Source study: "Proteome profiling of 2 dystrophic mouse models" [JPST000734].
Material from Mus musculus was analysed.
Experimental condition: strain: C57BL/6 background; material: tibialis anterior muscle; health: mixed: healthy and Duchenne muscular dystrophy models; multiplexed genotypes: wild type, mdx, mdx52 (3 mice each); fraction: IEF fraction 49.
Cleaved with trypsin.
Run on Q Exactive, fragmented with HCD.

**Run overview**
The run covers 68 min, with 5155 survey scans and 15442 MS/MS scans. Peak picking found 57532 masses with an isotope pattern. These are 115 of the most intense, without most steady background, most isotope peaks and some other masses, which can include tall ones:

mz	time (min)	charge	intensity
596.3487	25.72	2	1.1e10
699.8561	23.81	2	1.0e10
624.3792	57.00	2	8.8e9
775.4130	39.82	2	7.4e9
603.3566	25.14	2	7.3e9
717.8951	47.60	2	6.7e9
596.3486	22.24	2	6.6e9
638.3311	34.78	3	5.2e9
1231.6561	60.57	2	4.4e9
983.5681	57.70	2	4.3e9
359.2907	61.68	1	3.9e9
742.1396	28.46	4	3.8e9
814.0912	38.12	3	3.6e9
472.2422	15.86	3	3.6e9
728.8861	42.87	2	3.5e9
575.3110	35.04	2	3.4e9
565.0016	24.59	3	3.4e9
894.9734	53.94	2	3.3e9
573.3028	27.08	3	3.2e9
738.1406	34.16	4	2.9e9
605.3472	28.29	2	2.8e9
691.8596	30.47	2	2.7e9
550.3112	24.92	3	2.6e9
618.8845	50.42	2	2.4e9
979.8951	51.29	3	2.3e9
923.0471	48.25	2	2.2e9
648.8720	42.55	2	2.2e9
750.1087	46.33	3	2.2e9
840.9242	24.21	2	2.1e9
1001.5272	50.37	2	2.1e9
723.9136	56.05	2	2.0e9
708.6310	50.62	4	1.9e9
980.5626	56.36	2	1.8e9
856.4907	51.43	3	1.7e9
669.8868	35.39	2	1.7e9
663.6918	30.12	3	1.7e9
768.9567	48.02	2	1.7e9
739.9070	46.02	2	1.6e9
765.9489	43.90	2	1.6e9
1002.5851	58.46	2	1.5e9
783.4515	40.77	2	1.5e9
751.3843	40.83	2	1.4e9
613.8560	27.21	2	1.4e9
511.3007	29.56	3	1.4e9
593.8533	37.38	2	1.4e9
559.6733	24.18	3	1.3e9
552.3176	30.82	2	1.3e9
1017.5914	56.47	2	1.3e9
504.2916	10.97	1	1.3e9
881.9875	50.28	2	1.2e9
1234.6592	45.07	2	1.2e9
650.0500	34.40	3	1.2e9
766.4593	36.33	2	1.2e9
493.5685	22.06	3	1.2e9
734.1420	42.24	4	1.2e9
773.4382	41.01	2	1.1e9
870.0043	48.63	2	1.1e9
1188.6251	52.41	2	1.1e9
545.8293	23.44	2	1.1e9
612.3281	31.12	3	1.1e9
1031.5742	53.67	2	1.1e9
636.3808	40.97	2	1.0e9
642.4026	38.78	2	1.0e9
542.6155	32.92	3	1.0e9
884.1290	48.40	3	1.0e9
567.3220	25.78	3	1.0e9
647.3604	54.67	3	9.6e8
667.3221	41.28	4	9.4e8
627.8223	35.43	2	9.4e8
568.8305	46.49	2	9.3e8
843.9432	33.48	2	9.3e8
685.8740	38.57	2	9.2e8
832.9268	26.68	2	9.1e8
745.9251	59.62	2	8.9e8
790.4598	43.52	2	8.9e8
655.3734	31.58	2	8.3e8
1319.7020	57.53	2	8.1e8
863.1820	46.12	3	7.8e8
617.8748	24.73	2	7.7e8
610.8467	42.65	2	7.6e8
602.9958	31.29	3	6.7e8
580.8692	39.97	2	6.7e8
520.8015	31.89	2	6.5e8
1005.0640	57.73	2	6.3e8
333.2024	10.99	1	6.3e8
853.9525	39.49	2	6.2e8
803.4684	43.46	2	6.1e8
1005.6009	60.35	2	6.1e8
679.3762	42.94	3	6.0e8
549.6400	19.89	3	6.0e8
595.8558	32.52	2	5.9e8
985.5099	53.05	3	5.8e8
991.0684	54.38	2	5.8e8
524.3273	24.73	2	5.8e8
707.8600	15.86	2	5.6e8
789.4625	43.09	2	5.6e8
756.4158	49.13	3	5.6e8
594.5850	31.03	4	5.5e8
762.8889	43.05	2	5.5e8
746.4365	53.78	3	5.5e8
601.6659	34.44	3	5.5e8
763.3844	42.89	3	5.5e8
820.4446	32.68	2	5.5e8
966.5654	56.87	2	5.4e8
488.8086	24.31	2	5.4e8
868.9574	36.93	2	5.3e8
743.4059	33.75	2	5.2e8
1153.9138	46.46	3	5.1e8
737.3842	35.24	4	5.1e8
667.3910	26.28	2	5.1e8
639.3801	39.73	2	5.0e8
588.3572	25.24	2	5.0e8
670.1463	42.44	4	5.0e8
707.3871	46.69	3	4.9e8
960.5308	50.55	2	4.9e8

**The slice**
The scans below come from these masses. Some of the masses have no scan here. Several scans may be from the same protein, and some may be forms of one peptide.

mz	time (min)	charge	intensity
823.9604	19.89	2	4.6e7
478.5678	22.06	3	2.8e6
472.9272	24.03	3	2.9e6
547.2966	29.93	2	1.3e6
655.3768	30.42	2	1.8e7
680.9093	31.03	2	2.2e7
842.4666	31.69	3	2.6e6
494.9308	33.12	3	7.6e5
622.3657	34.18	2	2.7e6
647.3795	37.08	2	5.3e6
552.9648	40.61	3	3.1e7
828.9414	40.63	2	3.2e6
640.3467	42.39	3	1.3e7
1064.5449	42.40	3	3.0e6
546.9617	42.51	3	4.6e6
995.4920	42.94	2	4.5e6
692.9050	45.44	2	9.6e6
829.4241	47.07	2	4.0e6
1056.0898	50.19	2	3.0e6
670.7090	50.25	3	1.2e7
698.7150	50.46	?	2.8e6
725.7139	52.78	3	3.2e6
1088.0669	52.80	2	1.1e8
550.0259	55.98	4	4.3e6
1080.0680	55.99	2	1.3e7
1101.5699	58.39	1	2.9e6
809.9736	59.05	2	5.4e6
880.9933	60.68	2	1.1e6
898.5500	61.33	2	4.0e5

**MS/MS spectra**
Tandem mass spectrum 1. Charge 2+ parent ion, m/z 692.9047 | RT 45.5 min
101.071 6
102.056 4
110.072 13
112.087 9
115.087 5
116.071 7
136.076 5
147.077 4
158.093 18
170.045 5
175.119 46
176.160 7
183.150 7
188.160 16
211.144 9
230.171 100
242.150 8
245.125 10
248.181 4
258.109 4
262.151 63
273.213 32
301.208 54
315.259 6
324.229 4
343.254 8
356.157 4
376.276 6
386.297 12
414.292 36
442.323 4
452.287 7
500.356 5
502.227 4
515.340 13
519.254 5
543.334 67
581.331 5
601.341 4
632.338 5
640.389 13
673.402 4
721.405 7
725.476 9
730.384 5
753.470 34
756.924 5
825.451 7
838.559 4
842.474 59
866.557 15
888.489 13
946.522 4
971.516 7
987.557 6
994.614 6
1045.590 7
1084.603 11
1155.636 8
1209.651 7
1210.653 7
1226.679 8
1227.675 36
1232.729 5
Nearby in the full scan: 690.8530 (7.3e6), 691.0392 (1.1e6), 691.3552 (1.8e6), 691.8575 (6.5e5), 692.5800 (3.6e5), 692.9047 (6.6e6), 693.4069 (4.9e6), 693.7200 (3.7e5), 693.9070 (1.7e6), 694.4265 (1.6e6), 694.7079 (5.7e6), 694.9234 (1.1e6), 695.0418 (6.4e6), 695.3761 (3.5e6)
What it could be:
* [TMT6plex]-ALEPLLQESR - very strong
From: Pentraxin-related protein PTX3 (Ptx3, P48759)
Fragment matches:
101.07 immonium Q
102.06 immonium E
112.09 immonium R-NH3
158.09 y1-NH3
175.12 y1
183.15 int PL-CO
211.14 int PL
230.17 whole tag
242.15 int LQ
245.13 y2-NH3
258.11 int QE
262.15 y2
273.21 a1
301.21 b1
324.23 int PLL
386.30 a2
414.29 b2
452.29 int PLLQ
502.23 y4-NH3
515.34 a3
519.25 y4
543.33 b3
581.33 int PLLQE
632.34 y5
640.39 b4
725.48 a5
753.47 b5
825.45 y7-NH3
838.56 a6
842.47 y7
866.56 b6
971.52 y8
994.61 b7
1084.60 y9

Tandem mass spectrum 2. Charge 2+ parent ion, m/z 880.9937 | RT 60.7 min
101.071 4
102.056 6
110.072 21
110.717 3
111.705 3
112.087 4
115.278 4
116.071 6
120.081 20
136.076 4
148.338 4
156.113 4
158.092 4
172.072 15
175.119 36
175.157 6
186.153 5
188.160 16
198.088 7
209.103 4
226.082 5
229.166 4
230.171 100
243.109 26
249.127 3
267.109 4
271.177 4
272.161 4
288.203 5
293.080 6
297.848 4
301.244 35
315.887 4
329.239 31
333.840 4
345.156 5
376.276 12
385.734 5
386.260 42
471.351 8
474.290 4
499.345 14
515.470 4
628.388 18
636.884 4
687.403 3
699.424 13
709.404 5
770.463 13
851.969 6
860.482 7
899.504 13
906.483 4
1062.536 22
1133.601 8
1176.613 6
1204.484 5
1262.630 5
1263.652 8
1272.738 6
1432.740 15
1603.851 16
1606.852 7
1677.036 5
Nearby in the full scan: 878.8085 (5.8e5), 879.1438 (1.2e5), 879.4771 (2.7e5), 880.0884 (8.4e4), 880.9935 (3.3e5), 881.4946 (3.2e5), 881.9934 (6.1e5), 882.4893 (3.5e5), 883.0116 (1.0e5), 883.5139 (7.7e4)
What it could be:
* [TMT6plex]-VGIEAAEM[Dioxidation]LLANLR - strong
From: RNA 3'-terminal phosphate cyclase (RtcA, Q9D7H3)
Fragment matches:
102.06 immonium E
112.09 immonium R-NH3
158.09 y1-NH3
175.12 y1
230.17 whole tag
271.18 y2-NH3
288.20 y2
293.08 int EM[Dioxidation]
301.24 a1
329.24 b1
386.26 b2
471.35 a3
499.35 b3
628.39 b4
699.42 b5
770.46 b6
899.50 b7
1062.54 b8
1133.60 y10
1262.63 y11
1432.74 y13

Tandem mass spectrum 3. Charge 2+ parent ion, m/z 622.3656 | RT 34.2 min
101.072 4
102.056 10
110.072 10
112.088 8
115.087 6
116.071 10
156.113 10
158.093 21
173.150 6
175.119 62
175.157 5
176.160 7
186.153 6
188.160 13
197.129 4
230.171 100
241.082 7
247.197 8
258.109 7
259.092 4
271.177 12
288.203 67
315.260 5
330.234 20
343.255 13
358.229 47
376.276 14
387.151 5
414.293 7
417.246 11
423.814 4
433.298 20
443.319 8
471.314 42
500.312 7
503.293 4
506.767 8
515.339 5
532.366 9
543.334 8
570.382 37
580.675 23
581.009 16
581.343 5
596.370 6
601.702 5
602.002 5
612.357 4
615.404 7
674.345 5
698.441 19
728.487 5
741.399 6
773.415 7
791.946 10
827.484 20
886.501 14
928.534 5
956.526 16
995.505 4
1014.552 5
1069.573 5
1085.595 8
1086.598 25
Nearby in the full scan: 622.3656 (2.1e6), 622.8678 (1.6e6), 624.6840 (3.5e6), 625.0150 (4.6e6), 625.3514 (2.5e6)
What it could be:
* [TMT6plex]-QLVQEELR - very strong
From: Serine/threonine-protein kinase MRCK beta (Cdc42bpb, Q7TT50)
Fragment matches:
101.07 immonium Q
102.06 immonium E
112.09 immonium R-NH3
158.09 y1-NH3
175.12 y1
230.17 whole tag
241.08 int EE-H2O
258.11 int QE
259.09 int EE
271.18 y2-NH3
288.20 y2
330.23 a1
358.23 b1
387.15 int QEE
417.25 y3
443.32 a2
471.31 b2
570.38 b3
674.35 y5
698.44 b4
773.42 y6
827.48 b5
886.50 y7
928.53 a6
956.53 b6

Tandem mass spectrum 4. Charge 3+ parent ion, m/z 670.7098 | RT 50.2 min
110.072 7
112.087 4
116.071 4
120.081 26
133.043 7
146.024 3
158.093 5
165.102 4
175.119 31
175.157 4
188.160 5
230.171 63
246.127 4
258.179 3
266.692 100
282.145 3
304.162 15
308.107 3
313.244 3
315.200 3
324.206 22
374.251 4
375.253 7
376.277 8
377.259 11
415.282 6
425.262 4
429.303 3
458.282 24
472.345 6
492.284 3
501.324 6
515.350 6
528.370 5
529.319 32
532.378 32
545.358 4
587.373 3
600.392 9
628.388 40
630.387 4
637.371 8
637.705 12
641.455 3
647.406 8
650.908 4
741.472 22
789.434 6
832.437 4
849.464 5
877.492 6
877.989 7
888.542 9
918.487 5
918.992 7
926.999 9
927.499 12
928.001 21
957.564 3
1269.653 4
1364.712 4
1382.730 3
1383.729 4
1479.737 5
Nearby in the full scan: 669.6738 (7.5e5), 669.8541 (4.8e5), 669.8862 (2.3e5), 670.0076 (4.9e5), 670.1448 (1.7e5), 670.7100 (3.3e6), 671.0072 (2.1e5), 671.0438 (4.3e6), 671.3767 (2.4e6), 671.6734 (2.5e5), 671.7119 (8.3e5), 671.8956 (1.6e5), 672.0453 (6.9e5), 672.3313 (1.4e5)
What it could be:
* [TMT6plex]-K[Succinyl]AVLFC[Carbamidomethyl]LSDDK[TMT6plex]R - strong
From: Cofilin-2 (Cfl2, P45591)
Fragment matches:
112.09 immonium R-NH3
120.08 immonium F
133.04 immonium C(cam)
158.09 y1-NH3
175.12 y1
230.17 whole tag
258.18 y2-NH3++
266.69 y2++
308.11 int FC[Carbamidomethyl]
315.20 y3-H2O++
324.21 y3++
458.28 b1
501.32 a2
515.35 y2-NH3
529.32 b2
532.38 y2
600.39 a3
628.39 b3
647.41 y3
741.47 b4
832.44 y5-NH3
849.46 y5
888.54 b5
1269.65 y8
1364.71 y9-H2O
1382.73 y9
1383.73 y9 M+1

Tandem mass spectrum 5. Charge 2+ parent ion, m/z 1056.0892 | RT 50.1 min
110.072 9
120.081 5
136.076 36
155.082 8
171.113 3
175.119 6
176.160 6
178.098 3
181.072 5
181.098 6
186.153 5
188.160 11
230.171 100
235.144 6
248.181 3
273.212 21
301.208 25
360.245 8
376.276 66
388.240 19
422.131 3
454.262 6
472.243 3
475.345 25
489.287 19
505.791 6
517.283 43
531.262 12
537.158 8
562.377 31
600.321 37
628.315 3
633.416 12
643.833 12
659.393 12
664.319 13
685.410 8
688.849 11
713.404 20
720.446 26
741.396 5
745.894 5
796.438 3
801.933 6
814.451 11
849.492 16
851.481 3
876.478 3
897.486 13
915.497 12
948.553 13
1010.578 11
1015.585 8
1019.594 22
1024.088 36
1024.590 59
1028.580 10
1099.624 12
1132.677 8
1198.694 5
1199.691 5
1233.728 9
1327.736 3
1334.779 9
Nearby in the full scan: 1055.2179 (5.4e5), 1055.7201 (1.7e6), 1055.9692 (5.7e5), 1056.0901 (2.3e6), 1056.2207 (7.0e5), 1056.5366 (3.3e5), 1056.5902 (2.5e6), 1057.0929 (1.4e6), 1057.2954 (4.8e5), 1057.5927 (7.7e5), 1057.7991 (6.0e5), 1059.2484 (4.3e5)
What it could be:
* [TMT6plex]-ASEM[Oxidation]ITTLAVESASVK[TMT6plex] - very strong
From: A-kinase anchor protein 12 (Akap12, Q9WTQ5)
Fragment matches:
171.11 int AV
230.17 whole tag
273.21 a1
301.21 b1
360.25 a2
376.28 y1
388.24 b2
475.35 y2
489.29 a3
517.28 b3
562.38 y3
600.32 b4-CH4SO
633.42 y4
664.32 b4
713.40 b5-CH4SO
720.45 y5
814.45 b6-CH4SO
849.49 y6
915.50 b7-CH4SO
948.55 y7
1019.59 y8
1024.09 p-CH4SO++
1024.59 p-CH4SO++ M+1
1028.58 b8-CH4SO
1099.62 b9-CH4SO
1132.68 y9
1198.69 b10-CH4SO
1199.69 b10-CH4SO M+1
1233.73 y10
1327.74 b11-CH4SO
1334.78 y11

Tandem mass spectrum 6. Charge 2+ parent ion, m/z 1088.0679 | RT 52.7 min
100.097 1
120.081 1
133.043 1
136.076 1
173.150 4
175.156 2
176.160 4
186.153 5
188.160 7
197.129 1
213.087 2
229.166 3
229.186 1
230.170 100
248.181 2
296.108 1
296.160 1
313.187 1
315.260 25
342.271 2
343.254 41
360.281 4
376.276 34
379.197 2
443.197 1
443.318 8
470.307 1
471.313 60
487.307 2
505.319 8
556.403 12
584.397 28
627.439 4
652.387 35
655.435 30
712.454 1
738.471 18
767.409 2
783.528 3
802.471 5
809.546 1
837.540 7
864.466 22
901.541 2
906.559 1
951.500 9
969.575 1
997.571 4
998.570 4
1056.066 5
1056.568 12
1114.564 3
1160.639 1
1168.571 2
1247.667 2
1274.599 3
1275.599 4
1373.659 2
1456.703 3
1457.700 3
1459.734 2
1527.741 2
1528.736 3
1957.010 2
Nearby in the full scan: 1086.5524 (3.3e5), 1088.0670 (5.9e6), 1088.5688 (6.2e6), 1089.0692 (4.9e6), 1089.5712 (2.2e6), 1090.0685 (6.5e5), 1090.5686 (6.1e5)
What it could be:
* [TMT6plex]-IQLAM[Oxidation]VC[Carbamidomethyl]YSPDFEK[TMT6plex] - very strong
From: Glutathione S-transferase Mu 2 (Gstm2, P15626)
Fragment matches:
120.08 immonium F
133.04 immonium C(cam)
136.08 immonium Y
213.09 int PD
230.17 whole tag
313.19 int QLA
315.26 a1
343.25 b1
376.28 y1
443.32 a2
471.31 b2
487.31 y2-H2O
505.32 y2
556.40 a3
584.40 b3
627.44 a4
652.39 y3
655.44 b4
738.47 b5-CH4SO
767.41 y4
802.47 b5
837.54 b6-CH4SO
864.47 y5
901.54 b6
951.50 y6
997.57 b7-CH4SO
998.57 b7-CH4SO M+1
1056.07 p-CH4SO++
1056.57 p-CH4SO++ M+1
1114.56 y7
1160.64 b8-CH4SO
1247.67 b9-CH4SO
1274.60 y8
1275.60 y8 M+1
1373.66 y9
1456.70 y10-CH4SO
1457.70 y10-CH4SO M+1
1527.74 y11-CH4SO
1528.74 y11-CH4SO M+1

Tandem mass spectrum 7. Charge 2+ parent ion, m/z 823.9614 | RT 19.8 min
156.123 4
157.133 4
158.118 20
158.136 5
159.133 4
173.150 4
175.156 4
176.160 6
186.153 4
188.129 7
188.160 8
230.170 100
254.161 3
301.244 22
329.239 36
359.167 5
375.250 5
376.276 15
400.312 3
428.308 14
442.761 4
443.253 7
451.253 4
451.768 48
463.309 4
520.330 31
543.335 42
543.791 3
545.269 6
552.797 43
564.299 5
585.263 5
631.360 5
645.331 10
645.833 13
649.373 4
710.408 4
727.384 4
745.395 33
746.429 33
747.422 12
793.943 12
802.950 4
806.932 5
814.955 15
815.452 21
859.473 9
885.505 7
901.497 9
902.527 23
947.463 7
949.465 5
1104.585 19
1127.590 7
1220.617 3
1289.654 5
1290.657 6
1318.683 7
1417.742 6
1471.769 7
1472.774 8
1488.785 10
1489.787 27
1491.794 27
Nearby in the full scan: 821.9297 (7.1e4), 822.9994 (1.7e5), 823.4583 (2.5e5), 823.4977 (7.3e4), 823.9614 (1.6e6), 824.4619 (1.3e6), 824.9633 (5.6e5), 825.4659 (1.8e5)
What it could be:
* [TMT6plex]-VVDSDRPEGSK[TMT6plex] - very strong
From: Cadherin-13 (Cdh13, Q9WTR5)
Fragment matches:
230.17 whole tag
254.16 int RP
301.24 a1
329.24 b1
359.17 int SDR
376.28 y1
400.31 a2
428.31 b2
442.76 y6-H2O++
443.25 y6-NH3++
451.25 b6++
451.77 y6++
463.31 y2
520.33 y3
543.34 b3
543.79 y8-H2O++
552.80 y8++
564.30 b8++
631.36 y4-H2O
649.37 y4
727.38 b5-H2O
745.40 b5
746.43 y5
814.96 p-H2O++
815.45 p-NH3++
885.51 y6-NH3
901.50 b6
902.53 y6
1104.59 y8
1127.59 b8
1318.68 y10

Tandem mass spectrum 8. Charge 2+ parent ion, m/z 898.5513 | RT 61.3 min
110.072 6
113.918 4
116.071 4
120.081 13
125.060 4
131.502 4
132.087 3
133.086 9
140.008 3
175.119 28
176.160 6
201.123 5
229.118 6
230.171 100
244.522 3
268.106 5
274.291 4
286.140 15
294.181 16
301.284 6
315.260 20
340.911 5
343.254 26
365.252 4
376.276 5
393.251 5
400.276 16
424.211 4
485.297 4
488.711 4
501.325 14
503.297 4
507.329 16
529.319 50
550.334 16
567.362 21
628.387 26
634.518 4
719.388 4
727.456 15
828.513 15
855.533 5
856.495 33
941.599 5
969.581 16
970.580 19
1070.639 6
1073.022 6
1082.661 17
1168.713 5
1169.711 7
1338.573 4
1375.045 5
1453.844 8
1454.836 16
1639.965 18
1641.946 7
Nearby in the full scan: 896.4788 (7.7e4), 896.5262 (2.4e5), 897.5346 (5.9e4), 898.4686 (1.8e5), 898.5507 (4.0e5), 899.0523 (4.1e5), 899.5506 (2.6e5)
What it could be:
* [TMT6plex]-LGEVVELLFPPVVR - very strong
From: Phosphatidate phosphatase LPIN3 (Lpin3, Q99PI4)
Fragment matches:
120.08 immonium F
175.12 y1
201.12 int EV-CO
229.12 int EV
230.17 whole tag
286.14 int GEV
294.18 int PPV
315.26 a1
343.25 b1
393.25 int PPVV
400.28 b2
501.33 a3
529.32 b3
550.33 y5-NH3
567.36 y5
628.39 b4
727.46 b5
856.50 b6
969.58 b7
970.58 b7 M+1
1082.66 b8
1168.71 y10
1169.71 y10 M+1
1453.84 y13

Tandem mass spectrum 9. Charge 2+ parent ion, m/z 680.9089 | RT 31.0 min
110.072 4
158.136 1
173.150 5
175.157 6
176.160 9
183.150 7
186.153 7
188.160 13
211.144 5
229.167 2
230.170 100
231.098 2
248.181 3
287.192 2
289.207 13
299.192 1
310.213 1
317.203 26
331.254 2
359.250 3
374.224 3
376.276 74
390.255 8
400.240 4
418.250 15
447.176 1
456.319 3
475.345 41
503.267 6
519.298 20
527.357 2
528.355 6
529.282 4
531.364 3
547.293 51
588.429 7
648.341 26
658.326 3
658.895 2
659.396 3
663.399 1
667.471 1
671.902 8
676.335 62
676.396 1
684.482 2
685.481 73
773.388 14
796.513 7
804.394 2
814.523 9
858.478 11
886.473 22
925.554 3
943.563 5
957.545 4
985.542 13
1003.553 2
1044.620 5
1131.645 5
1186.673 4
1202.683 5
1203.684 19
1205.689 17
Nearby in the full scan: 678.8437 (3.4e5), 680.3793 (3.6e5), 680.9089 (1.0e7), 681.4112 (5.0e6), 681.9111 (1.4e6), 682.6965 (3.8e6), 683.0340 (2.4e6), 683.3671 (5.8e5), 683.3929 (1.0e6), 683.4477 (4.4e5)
What it could be:
* [TMT6plex]-STEEPIVK[TMT6plex] - very strong
From: Cullin-3 (Cul3, Q9JLV5)
Fragment matches:
183.15 int PI-CO
211.14 int PI
230.17 whole tag
231.10 int TE
289.21 a1
310.21 int PIV
317.20 b1
359.25 y1-NH3
376.28 y1
390.26 a2
400.24 b2-H2O
418.25 b2
475.35 y2
519.30 a3
529.28 b3-H2O
547.29 b3
588.43 y3
648.34 a4
658.33 b4-H2O
667.47 y4-H2O
671.90 p-H2O++
676.34 b4
685.48 y4
773.39 b5
796.51 y5-H2O
814.52 y5
858.48 a6
886.47 b6
925.55 y6-H2O
943.56 y6
957.55 a7
985.54 b7
1044.62 y7

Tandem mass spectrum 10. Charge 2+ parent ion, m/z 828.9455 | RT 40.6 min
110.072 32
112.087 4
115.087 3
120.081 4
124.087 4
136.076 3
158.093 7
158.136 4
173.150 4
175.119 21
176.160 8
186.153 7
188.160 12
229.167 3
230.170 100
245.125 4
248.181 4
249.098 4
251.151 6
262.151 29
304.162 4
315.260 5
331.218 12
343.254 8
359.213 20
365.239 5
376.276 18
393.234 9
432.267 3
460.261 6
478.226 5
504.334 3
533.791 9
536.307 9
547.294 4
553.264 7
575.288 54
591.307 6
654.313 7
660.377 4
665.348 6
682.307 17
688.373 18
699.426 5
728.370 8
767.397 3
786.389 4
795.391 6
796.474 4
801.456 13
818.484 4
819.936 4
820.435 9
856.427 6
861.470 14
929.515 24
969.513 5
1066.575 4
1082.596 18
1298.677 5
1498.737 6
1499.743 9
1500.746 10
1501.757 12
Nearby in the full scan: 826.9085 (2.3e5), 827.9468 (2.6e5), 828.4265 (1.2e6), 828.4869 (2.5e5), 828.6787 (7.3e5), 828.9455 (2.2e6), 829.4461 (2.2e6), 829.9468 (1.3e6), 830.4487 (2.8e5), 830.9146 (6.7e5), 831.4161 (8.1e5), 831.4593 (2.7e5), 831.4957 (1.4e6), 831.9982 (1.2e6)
What it could be:
* [TMT6plex]-ETDLLQHLSESR - very strong
From: Carnitine O-palmitoyltransferase 1, muscle isoform (Cpt1b, Q924X2)
Fragment matches:
110.07 immonium H
112.09 immonium R-NH3
158.09 y1-NH3
175.12 y1
230.17 whole tag
245.13 y2-NH3
251.15 int HL
262.15 y2
331.22 a1
359.21 b1
432.27 a2
460.26 b2
478.23 y4
533.79 b7++
547.29 a3
575.29 b3
591.31 y5
660.38 a4
688.37 b4
728.37 y6
801.46 b5
819.94 p-H2O++
820.44 p-NH3++
856.43 y7
929.52 b6
969.51 y8
1066.58 b7
1082.60 y9
1298.68 y11

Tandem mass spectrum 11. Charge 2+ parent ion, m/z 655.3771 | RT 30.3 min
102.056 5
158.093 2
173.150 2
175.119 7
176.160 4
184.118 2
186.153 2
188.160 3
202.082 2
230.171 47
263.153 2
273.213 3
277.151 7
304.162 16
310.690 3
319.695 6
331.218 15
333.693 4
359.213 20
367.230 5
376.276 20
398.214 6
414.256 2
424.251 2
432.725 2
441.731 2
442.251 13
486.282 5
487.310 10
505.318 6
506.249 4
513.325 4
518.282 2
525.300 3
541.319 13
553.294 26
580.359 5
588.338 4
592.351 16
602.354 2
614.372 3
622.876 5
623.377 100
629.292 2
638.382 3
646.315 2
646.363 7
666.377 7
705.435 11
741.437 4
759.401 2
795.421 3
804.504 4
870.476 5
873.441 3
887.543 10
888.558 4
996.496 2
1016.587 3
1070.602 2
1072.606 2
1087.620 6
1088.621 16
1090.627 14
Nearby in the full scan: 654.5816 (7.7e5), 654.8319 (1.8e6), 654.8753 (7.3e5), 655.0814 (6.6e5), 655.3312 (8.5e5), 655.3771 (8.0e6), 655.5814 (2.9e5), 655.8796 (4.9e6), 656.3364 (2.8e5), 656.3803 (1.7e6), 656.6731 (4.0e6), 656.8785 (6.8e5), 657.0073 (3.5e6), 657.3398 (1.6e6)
What it could be:
* [TMT6plex]-EM[Oxidation]VLSEK[TMT6plex] - very strong
From: Dolichyl-diphosphooligosaccharide--protein glycosyltransferase subunit MAGT1 (Magt1, Q9CQY5)
Fragment matches:
102.06 immonium E
230.17 whole tag
331.22 a1
359.21 b1
376.28 y1
442.25 b2-CH4SO
487.31 y2-H2O
505.32 y2
506.25 b2
541.32 b3-CH4SO
592.35 y3
623.38 p-CH4SO++
705.44 y4
741.44 b5-CH4SO
804.50 y5
870.48 b6-CH4SO
887.54 y6-CH4SO

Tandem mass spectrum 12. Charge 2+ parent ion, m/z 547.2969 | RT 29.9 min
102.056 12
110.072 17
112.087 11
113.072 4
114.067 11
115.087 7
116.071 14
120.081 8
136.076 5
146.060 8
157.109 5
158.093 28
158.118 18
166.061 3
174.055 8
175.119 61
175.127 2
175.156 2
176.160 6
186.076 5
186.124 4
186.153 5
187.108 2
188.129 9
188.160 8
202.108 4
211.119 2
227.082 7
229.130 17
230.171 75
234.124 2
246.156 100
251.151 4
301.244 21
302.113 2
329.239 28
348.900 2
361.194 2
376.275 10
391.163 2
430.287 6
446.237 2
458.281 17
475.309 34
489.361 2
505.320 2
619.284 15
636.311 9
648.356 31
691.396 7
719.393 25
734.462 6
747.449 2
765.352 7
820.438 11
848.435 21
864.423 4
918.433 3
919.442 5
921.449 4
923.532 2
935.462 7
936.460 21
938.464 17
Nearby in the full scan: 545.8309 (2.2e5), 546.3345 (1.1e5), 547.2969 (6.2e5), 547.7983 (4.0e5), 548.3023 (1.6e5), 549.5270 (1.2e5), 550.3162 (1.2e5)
What it could be:
* [TMT6plex]-VEW[Trp->Kynurenin]AEAR - strong
From: Carnitine O-palmitoyltransferase 1, muscle isoform (Cpt1b, Q924X2)
Fragment matches:
102.06 immonium E
112.09 immonium R-NH3
157.11 y1-H2O
158.09 y1-NH3
175.12 y1
229.13 y2-NH3
230.17 whole tag
246.16 y2
301.24 a1
329.24 b1
391.16 int EW[Trp->Kynurenin]A
430.29 a2
446.24 y4
458.28 b2
619.28 y5-NH3
636.31 y5
648.36 b3
691.40 a4
719.39 b4
765.35 y6
820.44 a5
848.44 b5

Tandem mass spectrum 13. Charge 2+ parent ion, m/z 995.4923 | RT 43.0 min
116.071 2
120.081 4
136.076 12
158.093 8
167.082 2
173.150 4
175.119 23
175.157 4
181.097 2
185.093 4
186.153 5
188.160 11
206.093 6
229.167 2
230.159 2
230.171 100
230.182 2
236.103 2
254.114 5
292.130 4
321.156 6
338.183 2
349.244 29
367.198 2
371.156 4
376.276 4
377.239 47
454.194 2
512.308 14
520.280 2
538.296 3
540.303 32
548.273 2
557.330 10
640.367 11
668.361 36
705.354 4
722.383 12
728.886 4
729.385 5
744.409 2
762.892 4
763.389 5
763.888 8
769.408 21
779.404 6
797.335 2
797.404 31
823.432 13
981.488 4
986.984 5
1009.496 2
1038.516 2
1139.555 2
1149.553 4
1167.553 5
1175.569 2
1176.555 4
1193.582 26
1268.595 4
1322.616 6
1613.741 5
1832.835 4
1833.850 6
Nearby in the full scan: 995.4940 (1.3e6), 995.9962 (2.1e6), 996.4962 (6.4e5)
What it could be:
* [TMT6plex]-FYQEPSGETPSSLYR - very strong
From: THO complex subunit 2 (Thoc2, B1AZI6)
Fragment matches:
120.08 immonium F
136.08 immonium Y
158.09 y1-NH3
167.08 int PS-H2O
175.12 y1
185.09 int PS
230.17 whole tag
292.13 int YQ
321.16 y2-NH3
338.18 y2
349.24 a1
371.16 int EPSG
377.24 b1
512.31 a2
538.30 y4
540.30 b2
548.27 int PSSLY
640.37 a3
668.36 b3
705.35 y6-NH3
722.38 y6
769.41 a4
797.40 b4
823.43 y7
981.49 b6
986.98 p-NH3++
1009.50 y9
1038.52 b7
1139.56 a8
1149.55 b8-H2O
1167.55 b8
1175.57 y11-H2O
1176.56 y11-NH3
1193.58 y11
1268.60 b9
1322.62 y12
1613.74 y14

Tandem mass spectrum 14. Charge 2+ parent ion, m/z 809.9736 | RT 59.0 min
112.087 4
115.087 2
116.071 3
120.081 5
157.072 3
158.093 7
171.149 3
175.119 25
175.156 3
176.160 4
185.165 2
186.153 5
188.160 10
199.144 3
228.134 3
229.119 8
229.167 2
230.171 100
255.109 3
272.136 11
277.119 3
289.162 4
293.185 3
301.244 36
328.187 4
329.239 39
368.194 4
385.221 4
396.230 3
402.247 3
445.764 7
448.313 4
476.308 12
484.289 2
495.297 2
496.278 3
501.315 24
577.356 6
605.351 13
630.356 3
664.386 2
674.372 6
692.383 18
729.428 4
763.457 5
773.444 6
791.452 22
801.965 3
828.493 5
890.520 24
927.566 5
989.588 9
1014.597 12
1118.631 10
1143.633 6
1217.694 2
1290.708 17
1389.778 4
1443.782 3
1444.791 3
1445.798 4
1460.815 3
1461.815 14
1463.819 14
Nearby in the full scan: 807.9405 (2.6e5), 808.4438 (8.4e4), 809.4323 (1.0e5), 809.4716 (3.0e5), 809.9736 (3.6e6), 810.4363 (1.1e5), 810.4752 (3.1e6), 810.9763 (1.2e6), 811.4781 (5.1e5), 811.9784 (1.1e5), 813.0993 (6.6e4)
What it could be:
* [TMT6plex]-VFESVVVEVLNR - very strong
From: Intermembrane lipid transfer protein VPS13A (Vps13a, Q5H8C4)
Fragment matches:
112.09 immonium R-NH3
120.08 immonium F
158.09 y1-NH3
171.15 int VV-CO
175.12 y1
199.14 int VV
228.13 int LN
229.12 int VE
230.17 whole tag
272.14 y2-NH3
277.12 int FE
289.16 y2
301.24 a1
328.19 int VVE
329.24 b1
385.22 y3-NH3
402.25 y3
448.31 a2
476.31 b2
484.29 y4-NH3
501.32 y4
577.36 a3
605.35 b3
630.36 y5
664.39 a4
674.37 b4-H2O
692.38 b4
729.43 y6
763.46 a5
773.44 b5-H2O
791.45 b5
828.49 y7
890.52 b6
927.57 y8
989.59 b7
1014.60 y9
1118.63 b8
1143.63 y10
1217.69 b9
1290.71 y11

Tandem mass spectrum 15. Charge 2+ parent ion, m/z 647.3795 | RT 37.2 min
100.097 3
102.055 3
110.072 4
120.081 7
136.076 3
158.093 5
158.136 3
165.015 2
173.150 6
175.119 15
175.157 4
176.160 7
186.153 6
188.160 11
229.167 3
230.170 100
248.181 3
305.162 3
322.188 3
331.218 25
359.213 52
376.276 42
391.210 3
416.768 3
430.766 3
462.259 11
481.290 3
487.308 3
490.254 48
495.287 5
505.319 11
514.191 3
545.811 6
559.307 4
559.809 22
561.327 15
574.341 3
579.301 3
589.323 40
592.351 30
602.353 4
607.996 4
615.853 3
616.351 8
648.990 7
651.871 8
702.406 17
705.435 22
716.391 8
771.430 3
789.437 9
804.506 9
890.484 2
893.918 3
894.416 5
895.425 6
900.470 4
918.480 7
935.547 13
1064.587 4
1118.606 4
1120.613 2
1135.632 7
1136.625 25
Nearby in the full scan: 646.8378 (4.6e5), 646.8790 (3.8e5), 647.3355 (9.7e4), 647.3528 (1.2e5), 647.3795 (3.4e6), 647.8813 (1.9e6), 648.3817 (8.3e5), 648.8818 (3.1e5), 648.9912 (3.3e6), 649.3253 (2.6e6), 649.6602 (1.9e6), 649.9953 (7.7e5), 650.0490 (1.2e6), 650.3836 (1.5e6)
Against scan 11, this peptide measures about 16.00 Da lighter. The peaks in common include that scan's b1, y1, y2, y3, y4 and y5. Moved by the same mass: scan 11's b2 to 490.25.
What it could be:
* [TMT6plex]-EMVLSEK[TMT6plex] - very strong
From: Dolichyl-diphosphooligosaccharide--protein glycosyltransferase subunit MAGT1 (Magt1, Q9CQY5)
Fragment matches:
102.06 immonium E
230.17 whole tag
331.22 a1
359.21 b1
376.28 y1
462.26 a2
487.31 y2-H2O
490.25 b2
505.32 y2
561.33 a3
574.34 y3-H2O
589.32 b3
592.35 y3
702.41 b4
705.44 y4
771.43 b5-H2O
789.44 b5
804.51 y5
890.48 a6
900.47 b6-H2O
918.48 b6
935.55 y6

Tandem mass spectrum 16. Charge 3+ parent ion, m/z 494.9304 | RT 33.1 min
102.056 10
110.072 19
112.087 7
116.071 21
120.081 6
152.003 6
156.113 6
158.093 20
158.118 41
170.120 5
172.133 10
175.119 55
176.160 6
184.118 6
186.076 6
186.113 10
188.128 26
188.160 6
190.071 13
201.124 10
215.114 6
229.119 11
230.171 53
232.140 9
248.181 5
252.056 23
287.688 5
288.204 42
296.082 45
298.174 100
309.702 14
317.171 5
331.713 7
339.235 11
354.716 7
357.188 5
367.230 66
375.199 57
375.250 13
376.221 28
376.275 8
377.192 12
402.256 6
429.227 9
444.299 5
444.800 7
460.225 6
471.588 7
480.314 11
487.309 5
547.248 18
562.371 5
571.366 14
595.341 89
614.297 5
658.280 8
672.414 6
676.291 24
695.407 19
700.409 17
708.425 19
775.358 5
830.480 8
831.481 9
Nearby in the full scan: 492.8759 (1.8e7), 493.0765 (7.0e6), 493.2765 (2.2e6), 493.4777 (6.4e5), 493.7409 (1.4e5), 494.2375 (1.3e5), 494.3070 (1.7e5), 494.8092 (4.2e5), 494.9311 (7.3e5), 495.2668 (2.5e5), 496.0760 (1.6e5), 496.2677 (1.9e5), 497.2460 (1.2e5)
What it could be:
* [TMT6plex]-HIDLVEGDE[Methyl]GR - strong
From: Hexokinase-1 (Hk1, P17710)
Fragment matches:
102.06 immonium E
110.07 immonium H
112.09 immonium R-NH3
158.09 y1-NH3
175.12 y1
184.12 b1++
201.12 int ID-CO
215.11 y2-NH3
229.12 int ID
230.17 whole tag
232.14 y2
298.17 b3++
339.24 a1
354.72 b4++
357.19 y3-H2O
367.23 b1
375.20 y3
480.31 b2
547.25 y5
595.34 b3
658.28 y6-H2O
676.29 y6
708.43 b4
775.36 y7

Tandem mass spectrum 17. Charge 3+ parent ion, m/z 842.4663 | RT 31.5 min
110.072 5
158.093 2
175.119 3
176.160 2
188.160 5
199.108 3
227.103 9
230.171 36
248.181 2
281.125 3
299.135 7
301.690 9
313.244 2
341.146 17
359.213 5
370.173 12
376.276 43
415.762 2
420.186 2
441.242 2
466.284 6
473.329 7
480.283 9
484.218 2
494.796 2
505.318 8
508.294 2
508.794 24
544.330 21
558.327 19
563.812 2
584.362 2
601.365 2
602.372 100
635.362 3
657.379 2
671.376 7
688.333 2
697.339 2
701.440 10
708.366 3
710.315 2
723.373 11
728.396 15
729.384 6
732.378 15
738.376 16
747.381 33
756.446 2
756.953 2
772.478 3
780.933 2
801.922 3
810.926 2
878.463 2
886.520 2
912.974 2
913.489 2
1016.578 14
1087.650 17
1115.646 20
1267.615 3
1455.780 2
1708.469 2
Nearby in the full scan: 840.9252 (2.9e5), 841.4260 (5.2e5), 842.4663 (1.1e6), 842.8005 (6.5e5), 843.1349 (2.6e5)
What it could be:
* [TMT6plex]-EK[TMT6plex]NEGVPENPSNAVPEK[TMT6plex] - very strong
From: Small ribosomal subunit protein uS15m (Mrps15, Q9DC71)
Fragment matches:
199.11 int PE-CO
227.10 int PE
230.17 whole tag
281.13 int NPS-H2O
299.14 int NPS
301.69 y3++
341.15 int PEN
359.21 b1
370.17 int PSNA
376.28 y1
415.76 b3++
480.28 b4++
505.32 y2
508.79 b5++
558.33 b6++
584.36 y3-H2O
602.37 y3
671.38 b8++
701.44 y4
728.40 b9++
772.48 y5
886.52 y6
912.97 b13++
1016.58 b5
1087.65 a6
1115.65 b6
1455.78 b9

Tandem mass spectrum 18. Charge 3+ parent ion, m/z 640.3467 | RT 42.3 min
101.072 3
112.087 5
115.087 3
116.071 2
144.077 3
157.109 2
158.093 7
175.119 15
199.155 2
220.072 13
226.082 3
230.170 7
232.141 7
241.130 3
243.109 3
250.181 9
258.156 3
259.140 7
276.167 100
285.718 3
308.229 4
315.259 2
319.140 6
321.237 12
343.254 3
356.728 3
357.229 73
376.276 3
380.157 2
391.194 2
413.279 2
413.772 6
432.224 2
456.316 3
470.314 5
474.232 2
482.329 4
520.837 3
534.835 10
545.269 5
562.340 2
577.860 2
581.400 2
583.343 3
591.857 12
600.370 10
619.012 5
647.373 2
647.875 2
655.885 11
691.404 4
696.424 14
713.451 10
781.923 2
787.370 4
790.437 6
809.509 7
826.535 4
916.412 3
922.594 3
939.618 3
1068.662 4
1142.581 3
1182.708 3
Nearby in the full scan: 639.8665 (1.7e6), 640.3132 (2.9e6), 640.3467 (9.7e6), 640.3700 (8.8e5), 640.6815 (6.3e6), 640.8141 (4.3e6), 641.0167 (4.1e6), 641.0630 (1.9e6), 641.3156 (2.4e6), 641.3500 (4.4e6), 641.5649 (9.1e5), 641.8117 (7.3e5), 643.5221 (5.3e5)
What it could be:
* [TMT6plex]-IRVDILENQAM[Oxidation]DTR - very strong
From: Glutathione S-transferase Mu 2 (Gstm2, P15626)
Fragment matches:
101.07 immonium Q
112.09 immonium R-NH3
157.11 y1-H2O
158.09 y1-NH3
175.12 y1
230.17 whole tag
243.11 int NQ
250.18 b2++
258.16 y2-H2O
259.14 y2-NH3
276.17 y2
315.26 a1
343.25 b1
357.23 b4++
391.19 y3
413.77 b5++
470.31 b6++
474.23 y12+++
482.33 b2-NH3
534.84 b7++
545.27 y5-CH4SO
581.40 b3-NH3
583.34 b8-NH3++
591.86 b8++
619.01 p-CH4SO+++
647.37 b9-NH3++
647.88 b9-NH3++ M+1
655.89 b9++
691.40 b10++
696.42 b4-NH3
713.45 b4
787.37 y7-CH4SO
809.51 b5-NH3
826.54 b5
916.41 y8-CH4SO
922.59 b6-NH3
939.62 b6
1068.66 b7
1142.58 y10-CH4SO
1182.71 b8

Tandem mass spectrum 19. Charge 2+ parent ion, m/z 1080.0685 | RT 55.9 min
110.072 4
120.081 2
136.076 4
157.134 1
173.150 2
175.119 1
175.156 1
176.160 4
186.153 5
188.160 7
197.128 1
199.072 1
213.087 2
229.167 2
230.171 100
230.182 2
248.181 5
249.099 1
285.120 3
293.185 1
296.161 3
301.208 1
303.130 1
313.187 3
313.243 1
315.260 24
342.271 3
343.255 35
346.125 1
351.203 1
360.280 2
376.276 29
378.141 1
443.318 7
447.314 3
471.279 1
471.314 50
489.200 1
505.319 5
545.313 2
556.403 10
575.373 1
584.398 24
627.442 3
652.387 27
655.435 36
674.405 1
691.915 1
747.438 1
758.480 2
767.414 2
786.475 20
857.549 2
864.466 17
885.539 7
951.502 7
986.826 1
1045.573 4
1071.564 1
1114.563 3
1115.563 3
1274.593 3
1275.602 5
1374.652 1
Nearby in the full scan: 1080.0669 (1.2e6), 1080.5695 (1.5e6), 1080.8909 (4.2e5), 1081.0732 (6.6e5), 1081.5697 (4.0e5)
Relative to scan 6, the neutral mass is about 16.00 Da lighter. The peaks in common include scan 6's y1, y2, y3, y4, y5, y6, y7 and y8. Shifted by that mass: that scan's b5 to 786.48, b6 to 885.54.
What it could be:
* [TMT6plex]-IQLAMVC[Carbamidomethyl]YSPDFEK[TMT6plex] - very strong
From: Glutathione S-transferase Mu 2 (Gstm2, P15626)
Fragment matches:
120.08 immonium F
136.08 immonium Y
213.09 int PD
230.17 whole tag
313.19 int QLA
315.26 a1
343.26 b1
376.28 y1
443.32 a2
471.31 b2
489.20 int PDFE
505.32 y2
556.40 a3
584.40 b3
627.44 a4
652.39 y3
655.44 b4
758.48 a5
767.41 y4
786.48 b5
857.55 a6
864.47 y5
885.54 b6
951.50 y6
1045.57 b7
1071.56 p-NH3++
1114.56 y7
1115.56 y7 M+1
1274.59 y8

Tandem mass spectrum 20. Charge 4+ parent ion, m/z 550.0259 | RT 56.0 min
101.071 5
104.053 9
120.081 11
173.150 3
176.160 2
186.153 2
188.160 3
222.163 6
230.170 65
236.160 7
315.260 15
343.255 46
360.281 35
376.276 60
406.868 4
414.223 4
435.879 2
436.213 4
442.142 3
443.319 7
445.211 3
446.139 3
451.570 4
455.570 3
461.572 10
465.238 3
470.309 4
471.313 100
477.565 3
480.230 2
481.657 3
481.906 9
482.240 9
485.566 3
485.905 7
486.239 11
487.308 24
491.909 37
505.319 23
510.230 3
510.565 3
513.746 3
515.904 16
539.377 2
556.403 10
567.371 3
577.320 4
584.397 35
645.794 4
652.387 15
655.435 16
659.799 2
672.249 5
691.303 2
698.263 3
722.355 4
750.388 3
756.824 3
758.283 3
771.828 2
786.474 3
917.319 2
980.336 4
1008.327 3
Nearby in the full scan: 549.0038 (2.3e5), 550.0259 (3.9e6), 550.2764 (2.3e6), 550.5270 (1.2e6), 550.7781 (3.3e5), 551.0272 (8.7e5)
Relative to scan 19, the neutral mass is about 37.95 Da heavier. The peaks in common include that scan's b1, b2, b3, b4, b5, y1, y2 and y3.
What it could be:
* [TMT6plex]-IQLAMVC[Carbamidomethyl]YSPDFEK[TMT6plex] and a calcium ion in place of two protons (+37.947 Da), position not fixed by the fragments - strong
From: Glutathione S-transferase Mu 2 (Gstm2, P15626)
Fragment matches:
101.07 immonium Q
104.05 immonium M
120.08 immonium F
230.17 whole tag
315.26 a1
343.26 b1
376.28 y1
443.32 a2
471.31 b2
487.31 y2-H2O
505.32 y2
556.40 a3
567.37 b3-NH3
584.40 b3
652.39 y3
655.44 b4
771.83 y10++
786.47 b5

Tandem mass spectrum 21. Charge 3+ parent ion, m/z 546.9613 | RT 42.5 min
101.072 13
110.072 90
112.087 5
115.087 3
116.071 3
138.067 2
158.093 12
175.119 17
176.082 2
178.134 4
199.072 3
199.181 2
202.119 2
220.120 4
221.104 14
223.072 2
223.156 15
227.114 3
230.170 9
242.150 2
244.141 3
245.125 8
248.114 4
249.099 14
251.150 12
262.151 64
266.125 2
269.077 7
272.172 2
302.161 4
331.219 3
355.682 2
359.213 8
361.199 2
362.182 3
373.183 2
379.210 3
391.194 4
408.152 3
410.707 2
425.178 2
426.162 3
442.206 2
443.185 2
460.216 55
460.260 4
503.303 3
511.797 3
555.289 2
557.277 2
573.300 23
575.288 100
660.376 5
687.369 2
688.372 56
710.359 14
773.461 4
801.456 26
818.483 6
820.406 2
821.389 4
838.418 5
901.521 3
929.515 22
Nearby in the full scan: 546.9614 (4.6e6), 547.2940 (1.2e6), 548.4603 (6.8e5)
Relative to scan 10, the neutral mass is about 18.01 Da lighter. Shared peaks include scan 10's b1, b2, b3, b4, b5, b6, y1 and y2. Shifted by that mass: scan 10's y4 to 460.22, y5 to 573.30, y6 to 710.36, y7 to 838.42.
What it could be:
* [TMT6plex]-ETDLLQHLS[Dehydrated]ESR - moderate
* [TMT6plex]-ETDLLQHLSE[Dehydrated]SR - very weak
The peaks do not settle the modification site.
From: Carnitine O-palmitoyltransferase 1, muscle isoform (Cpt1b, Q924X2)
Fragment matches under the best match:
101.07 immonium Q
110.07 immonium H
112.09 immonium R-NH3
158.09 y1-NH3
175.12 y1
199.07 int S[Dehydrated]E
223.16 int HL-CO
230.17 whole tag
242.15 int LQ
244.14 y2-H2O
245.13 y2-NH3
251.15 int HL
262.15 y2
266.13 int QH
331.22 a1
355.68 y6++
359.21 b1
373.18 y3-H2O
379.21 int LQH
391.19 y3
410.71 y7-H2O++
442.21 y4-H2O
443.19 y4-NH3
460.22 y4
460.26 b2
555.29 y5-H2O
557.28 b3-H2O
573.30 y5
575.29 b3
660.38 a4
688.37 b4
710.36 y6
773.46 a5
801.46 b5
820.41 y7-H2O
821.39 y7-NH3
838.42 y7
901.52 a6
929.52 b6

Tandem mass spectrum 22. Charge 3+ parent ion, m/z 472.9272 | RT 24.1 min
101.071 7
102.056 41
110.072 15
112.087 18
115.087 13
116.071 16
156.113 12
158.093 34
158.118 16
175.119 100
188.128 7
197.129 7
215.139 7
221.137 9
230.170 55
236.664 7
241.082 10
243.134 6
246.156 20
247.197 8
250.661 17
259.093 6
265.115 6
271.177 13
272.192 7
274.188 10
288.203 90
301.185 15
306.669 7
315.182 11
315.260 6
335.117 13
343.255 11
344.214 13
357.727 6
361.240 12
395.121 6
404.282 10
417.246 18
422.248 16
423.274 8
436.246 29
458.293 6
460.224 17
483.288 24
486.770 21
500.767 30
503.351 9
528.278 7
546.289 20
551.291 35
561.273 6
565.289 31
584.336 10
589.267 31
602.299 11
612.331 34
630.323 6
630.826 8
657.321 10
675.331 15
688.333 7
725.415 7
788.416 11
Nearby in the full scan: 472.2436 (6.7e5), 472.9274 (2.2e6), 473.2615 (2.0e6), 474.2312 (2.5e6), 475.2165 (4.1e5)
What it could be:
* [TMT6plex]-NRELEEELR - very strong
From: C-Jun-amino-terminal kinase-interacting protein 4 (Spag9, Q58A65)
Fragment matches:
102.06 immonium E
112.09 immonium R-NH3
158.09 y1-NH3
175.12 y1
215.14 int EL-CO
230.17 whole tag
241.08 int EE-H2O
243.13 int EL
250.66 b2++
259.09 int EE
271.18 y2-NH3
288.20 y2
306.67 b3-NH3++
315.18 b3++
344.21 b1
417.25 y3
436.25 b5++
483.29 b2-NH3
500.77 b6++
528.28 y4-H2O
546.29 y4
565.29 b7++
612.33 b3-NH3
657.32 y5-H2O
675.33 y5
725.42 b4-NH3
788.42 y6

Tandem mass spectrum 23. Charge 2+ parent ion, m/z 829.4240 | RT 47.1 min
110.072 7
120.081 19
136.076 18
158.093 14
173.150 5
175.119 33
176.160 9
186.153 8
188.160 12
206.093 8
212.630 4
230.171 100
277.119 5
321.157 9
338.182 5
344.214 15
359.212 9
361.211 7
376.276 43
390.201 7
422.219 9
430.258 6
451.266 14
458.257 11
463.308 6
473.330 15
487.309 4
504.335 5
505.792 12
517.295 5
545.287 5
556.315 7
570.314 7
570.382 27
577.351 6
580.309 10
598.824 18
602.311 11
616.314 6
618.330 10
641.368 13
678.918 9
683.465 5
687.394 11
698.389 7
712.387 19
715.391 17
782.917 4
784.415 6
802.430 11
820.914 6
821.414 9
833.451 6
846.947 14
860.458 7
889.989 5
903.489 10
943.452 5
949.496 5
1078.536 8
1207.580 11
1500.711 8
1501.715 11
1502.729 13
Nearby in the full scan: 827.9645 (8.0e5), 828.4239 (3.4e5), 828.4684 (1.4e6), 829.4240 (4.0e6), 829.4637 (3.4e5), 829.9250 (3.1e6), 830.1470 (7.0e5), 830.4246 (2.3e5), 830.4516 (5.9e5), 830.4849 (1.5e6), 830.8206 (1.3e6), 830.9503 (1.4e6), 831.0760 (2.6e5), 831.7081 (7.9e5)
What it could be:
* [TMT6plex]-NNSGLSFEELYR - very strong
From: Cullin-3 (Cul3, Q9JLV5)
Fragment matches:
120.08 immonium F
136.08 immonium Y
158.09 y1-NH3
175.12 y1
230.17 whole tag
321.16 y2-NH3
338.18 y2
344.21 b1
430.26 a2
451.27 y3
458.26 b2
517.30 a3
545.29 b3
580.31 y4
602.31 b4
687.39 a5
715.39 b5
784.42 b6-H2O
802.43 b6
820.91 p-NH3++
821.41 p-NH3++ M+1
943.45 y7
949.50 b7
1078.54 b8
1207.58 b9

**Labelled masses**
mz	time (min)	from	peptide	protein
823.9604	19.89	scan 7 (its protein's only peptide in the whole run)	[TMT6plex]-VVDSDRPEGSK[TMT6plex]	Cdh13 (rests on one peptide)
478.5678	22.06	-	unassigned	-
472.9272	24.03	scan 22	[TMT6plex]-NRELEEELR	Spag9
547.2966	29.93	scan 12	[TMT6plex]-VEW[Trp->Kynurenin]AEAR	Cpt1b
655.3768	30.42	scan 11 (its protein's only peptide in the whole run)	[TMT6plex]-EM[Oxidation]VLSEK[TMT6plex]	Magt1 (rests on one peptide)
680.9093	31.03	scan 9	[TMT6plex]-STEEPIVK[TMT6plex]	Cul3
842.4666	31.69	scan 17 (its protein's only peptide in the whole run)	[TMT6plex]-EK[TMT6plex]NEGVPENPSNAVPEK[TMT6plex]	Mrps15 (rests on one peptide)
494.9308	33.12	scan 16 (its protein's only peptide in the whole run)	[TMT6plex]-HIDLVEGDE[Methyl]GR	Hk1 (rests on one peptide)
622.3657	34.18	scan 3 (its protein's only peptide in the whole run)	[TMT6plex]-QLVQEELR	Cdc42bpb (rests on one peptide)
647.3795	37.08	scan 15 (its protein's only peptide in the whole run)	[TMT6plex]-EMVLSEK[TMT6plex]	Magt1 (rests on one peptide)
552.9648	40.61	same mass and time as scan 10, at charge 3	[TMT6plex]-ETDLLQHLSESR	Cpt1b
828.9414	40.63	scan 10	[TMT6plex]-ETDLLQHLSESR	Cpt1b
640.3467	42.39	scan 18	[TMT6plex]-IRVDILENQAM[Oxidation]DTR	Gstm2
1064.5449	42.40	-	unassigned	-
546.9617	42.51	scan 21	[TMT6plex]-ETDLLQHLS[Dehydrated]ESR (site uncertain)	Cpt1b
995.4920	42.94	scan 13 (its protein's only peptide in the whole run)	[TMT6plex]-FYQEPSGETPSSLYR	Thoc2 (rests on one peptide)
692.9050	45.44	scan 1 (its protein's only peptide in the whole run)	[TMT6plex]-ALEPLLQESR	Ptx3 (rests on one peptide)
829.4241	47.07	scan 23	[TMT6plex]-NNSGLSFEELYR	Cul3
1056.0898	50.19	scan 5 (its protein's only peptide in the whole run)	[TMT6plex]-ASEM[Oxidation]ITTLAVESASVK[TMT6plex]	Akap12 (rests on one peptide)
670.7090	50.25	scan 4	[TMT6plex]-K[Succinyl]AVLFC[Carbamidomethyl]LSDDK[TMT6plex]R	Cfl2
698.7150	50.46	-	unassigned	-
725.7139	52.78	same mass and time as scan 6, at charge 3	[TMT6plex]-IQLAM[Oxidation]VC[Carbamidomethyl]YSPDFEK[TMT6plex]	Gstm2
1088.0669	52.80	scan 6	[TMT6plex]-IQLAM[Oxidation]VC[Carbamidomethyl]YSPDFEK[TMT6plex]	Gstm2
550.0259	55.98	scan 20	[TMT6plex]-IQLAMVC[Carbamidomethyl]YSPDFEK[TMT6plex] with a calcium ion in place of two protons (+37.947 Da) (unlocalised)	Gstm2
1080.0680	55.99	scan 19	[TMT6plex]-IQLAMVC[Carbamidomethyl]YSPDFEK[TMT6plex]	Gstm2
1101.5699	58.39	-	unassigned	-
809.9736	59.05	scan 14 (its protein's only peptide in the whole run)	[TMT6plex]-VFESVVVEVLNR	Vps13a (rests on one peptide)
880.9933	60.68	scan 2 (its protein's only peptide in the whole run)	[TMT6plex]-VGIEAAEM[Dioxidation]LLANLR	RtcA (rests on one peptide)
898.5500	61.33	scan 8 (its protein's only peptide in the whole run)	[TMT6plex]-LGEVVELLFPPVVR	Lpin3 (rests on one peptide)

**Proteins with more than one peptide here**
- Scans 6, 18, 19 and 20: 2 peptides of Glutathione S-transferase Mu 2 (Gstm2, P15626). These scans cover residues 95-122 of its 218 residues.
- Scans 9 and 23: 2 peptides of Cullin-3 (Cul3, Q9JLV5). These scans cover residues 48-59 and 255-262 of its 768 residues.
- Scans 10, 12 and 21: 2 peptides of Carnitine O-palmitoyltransferase 1, muscle isoform (Cpt1b, Q924X2). These scans cover residues 322-333 and 390-396 of its 772 residues.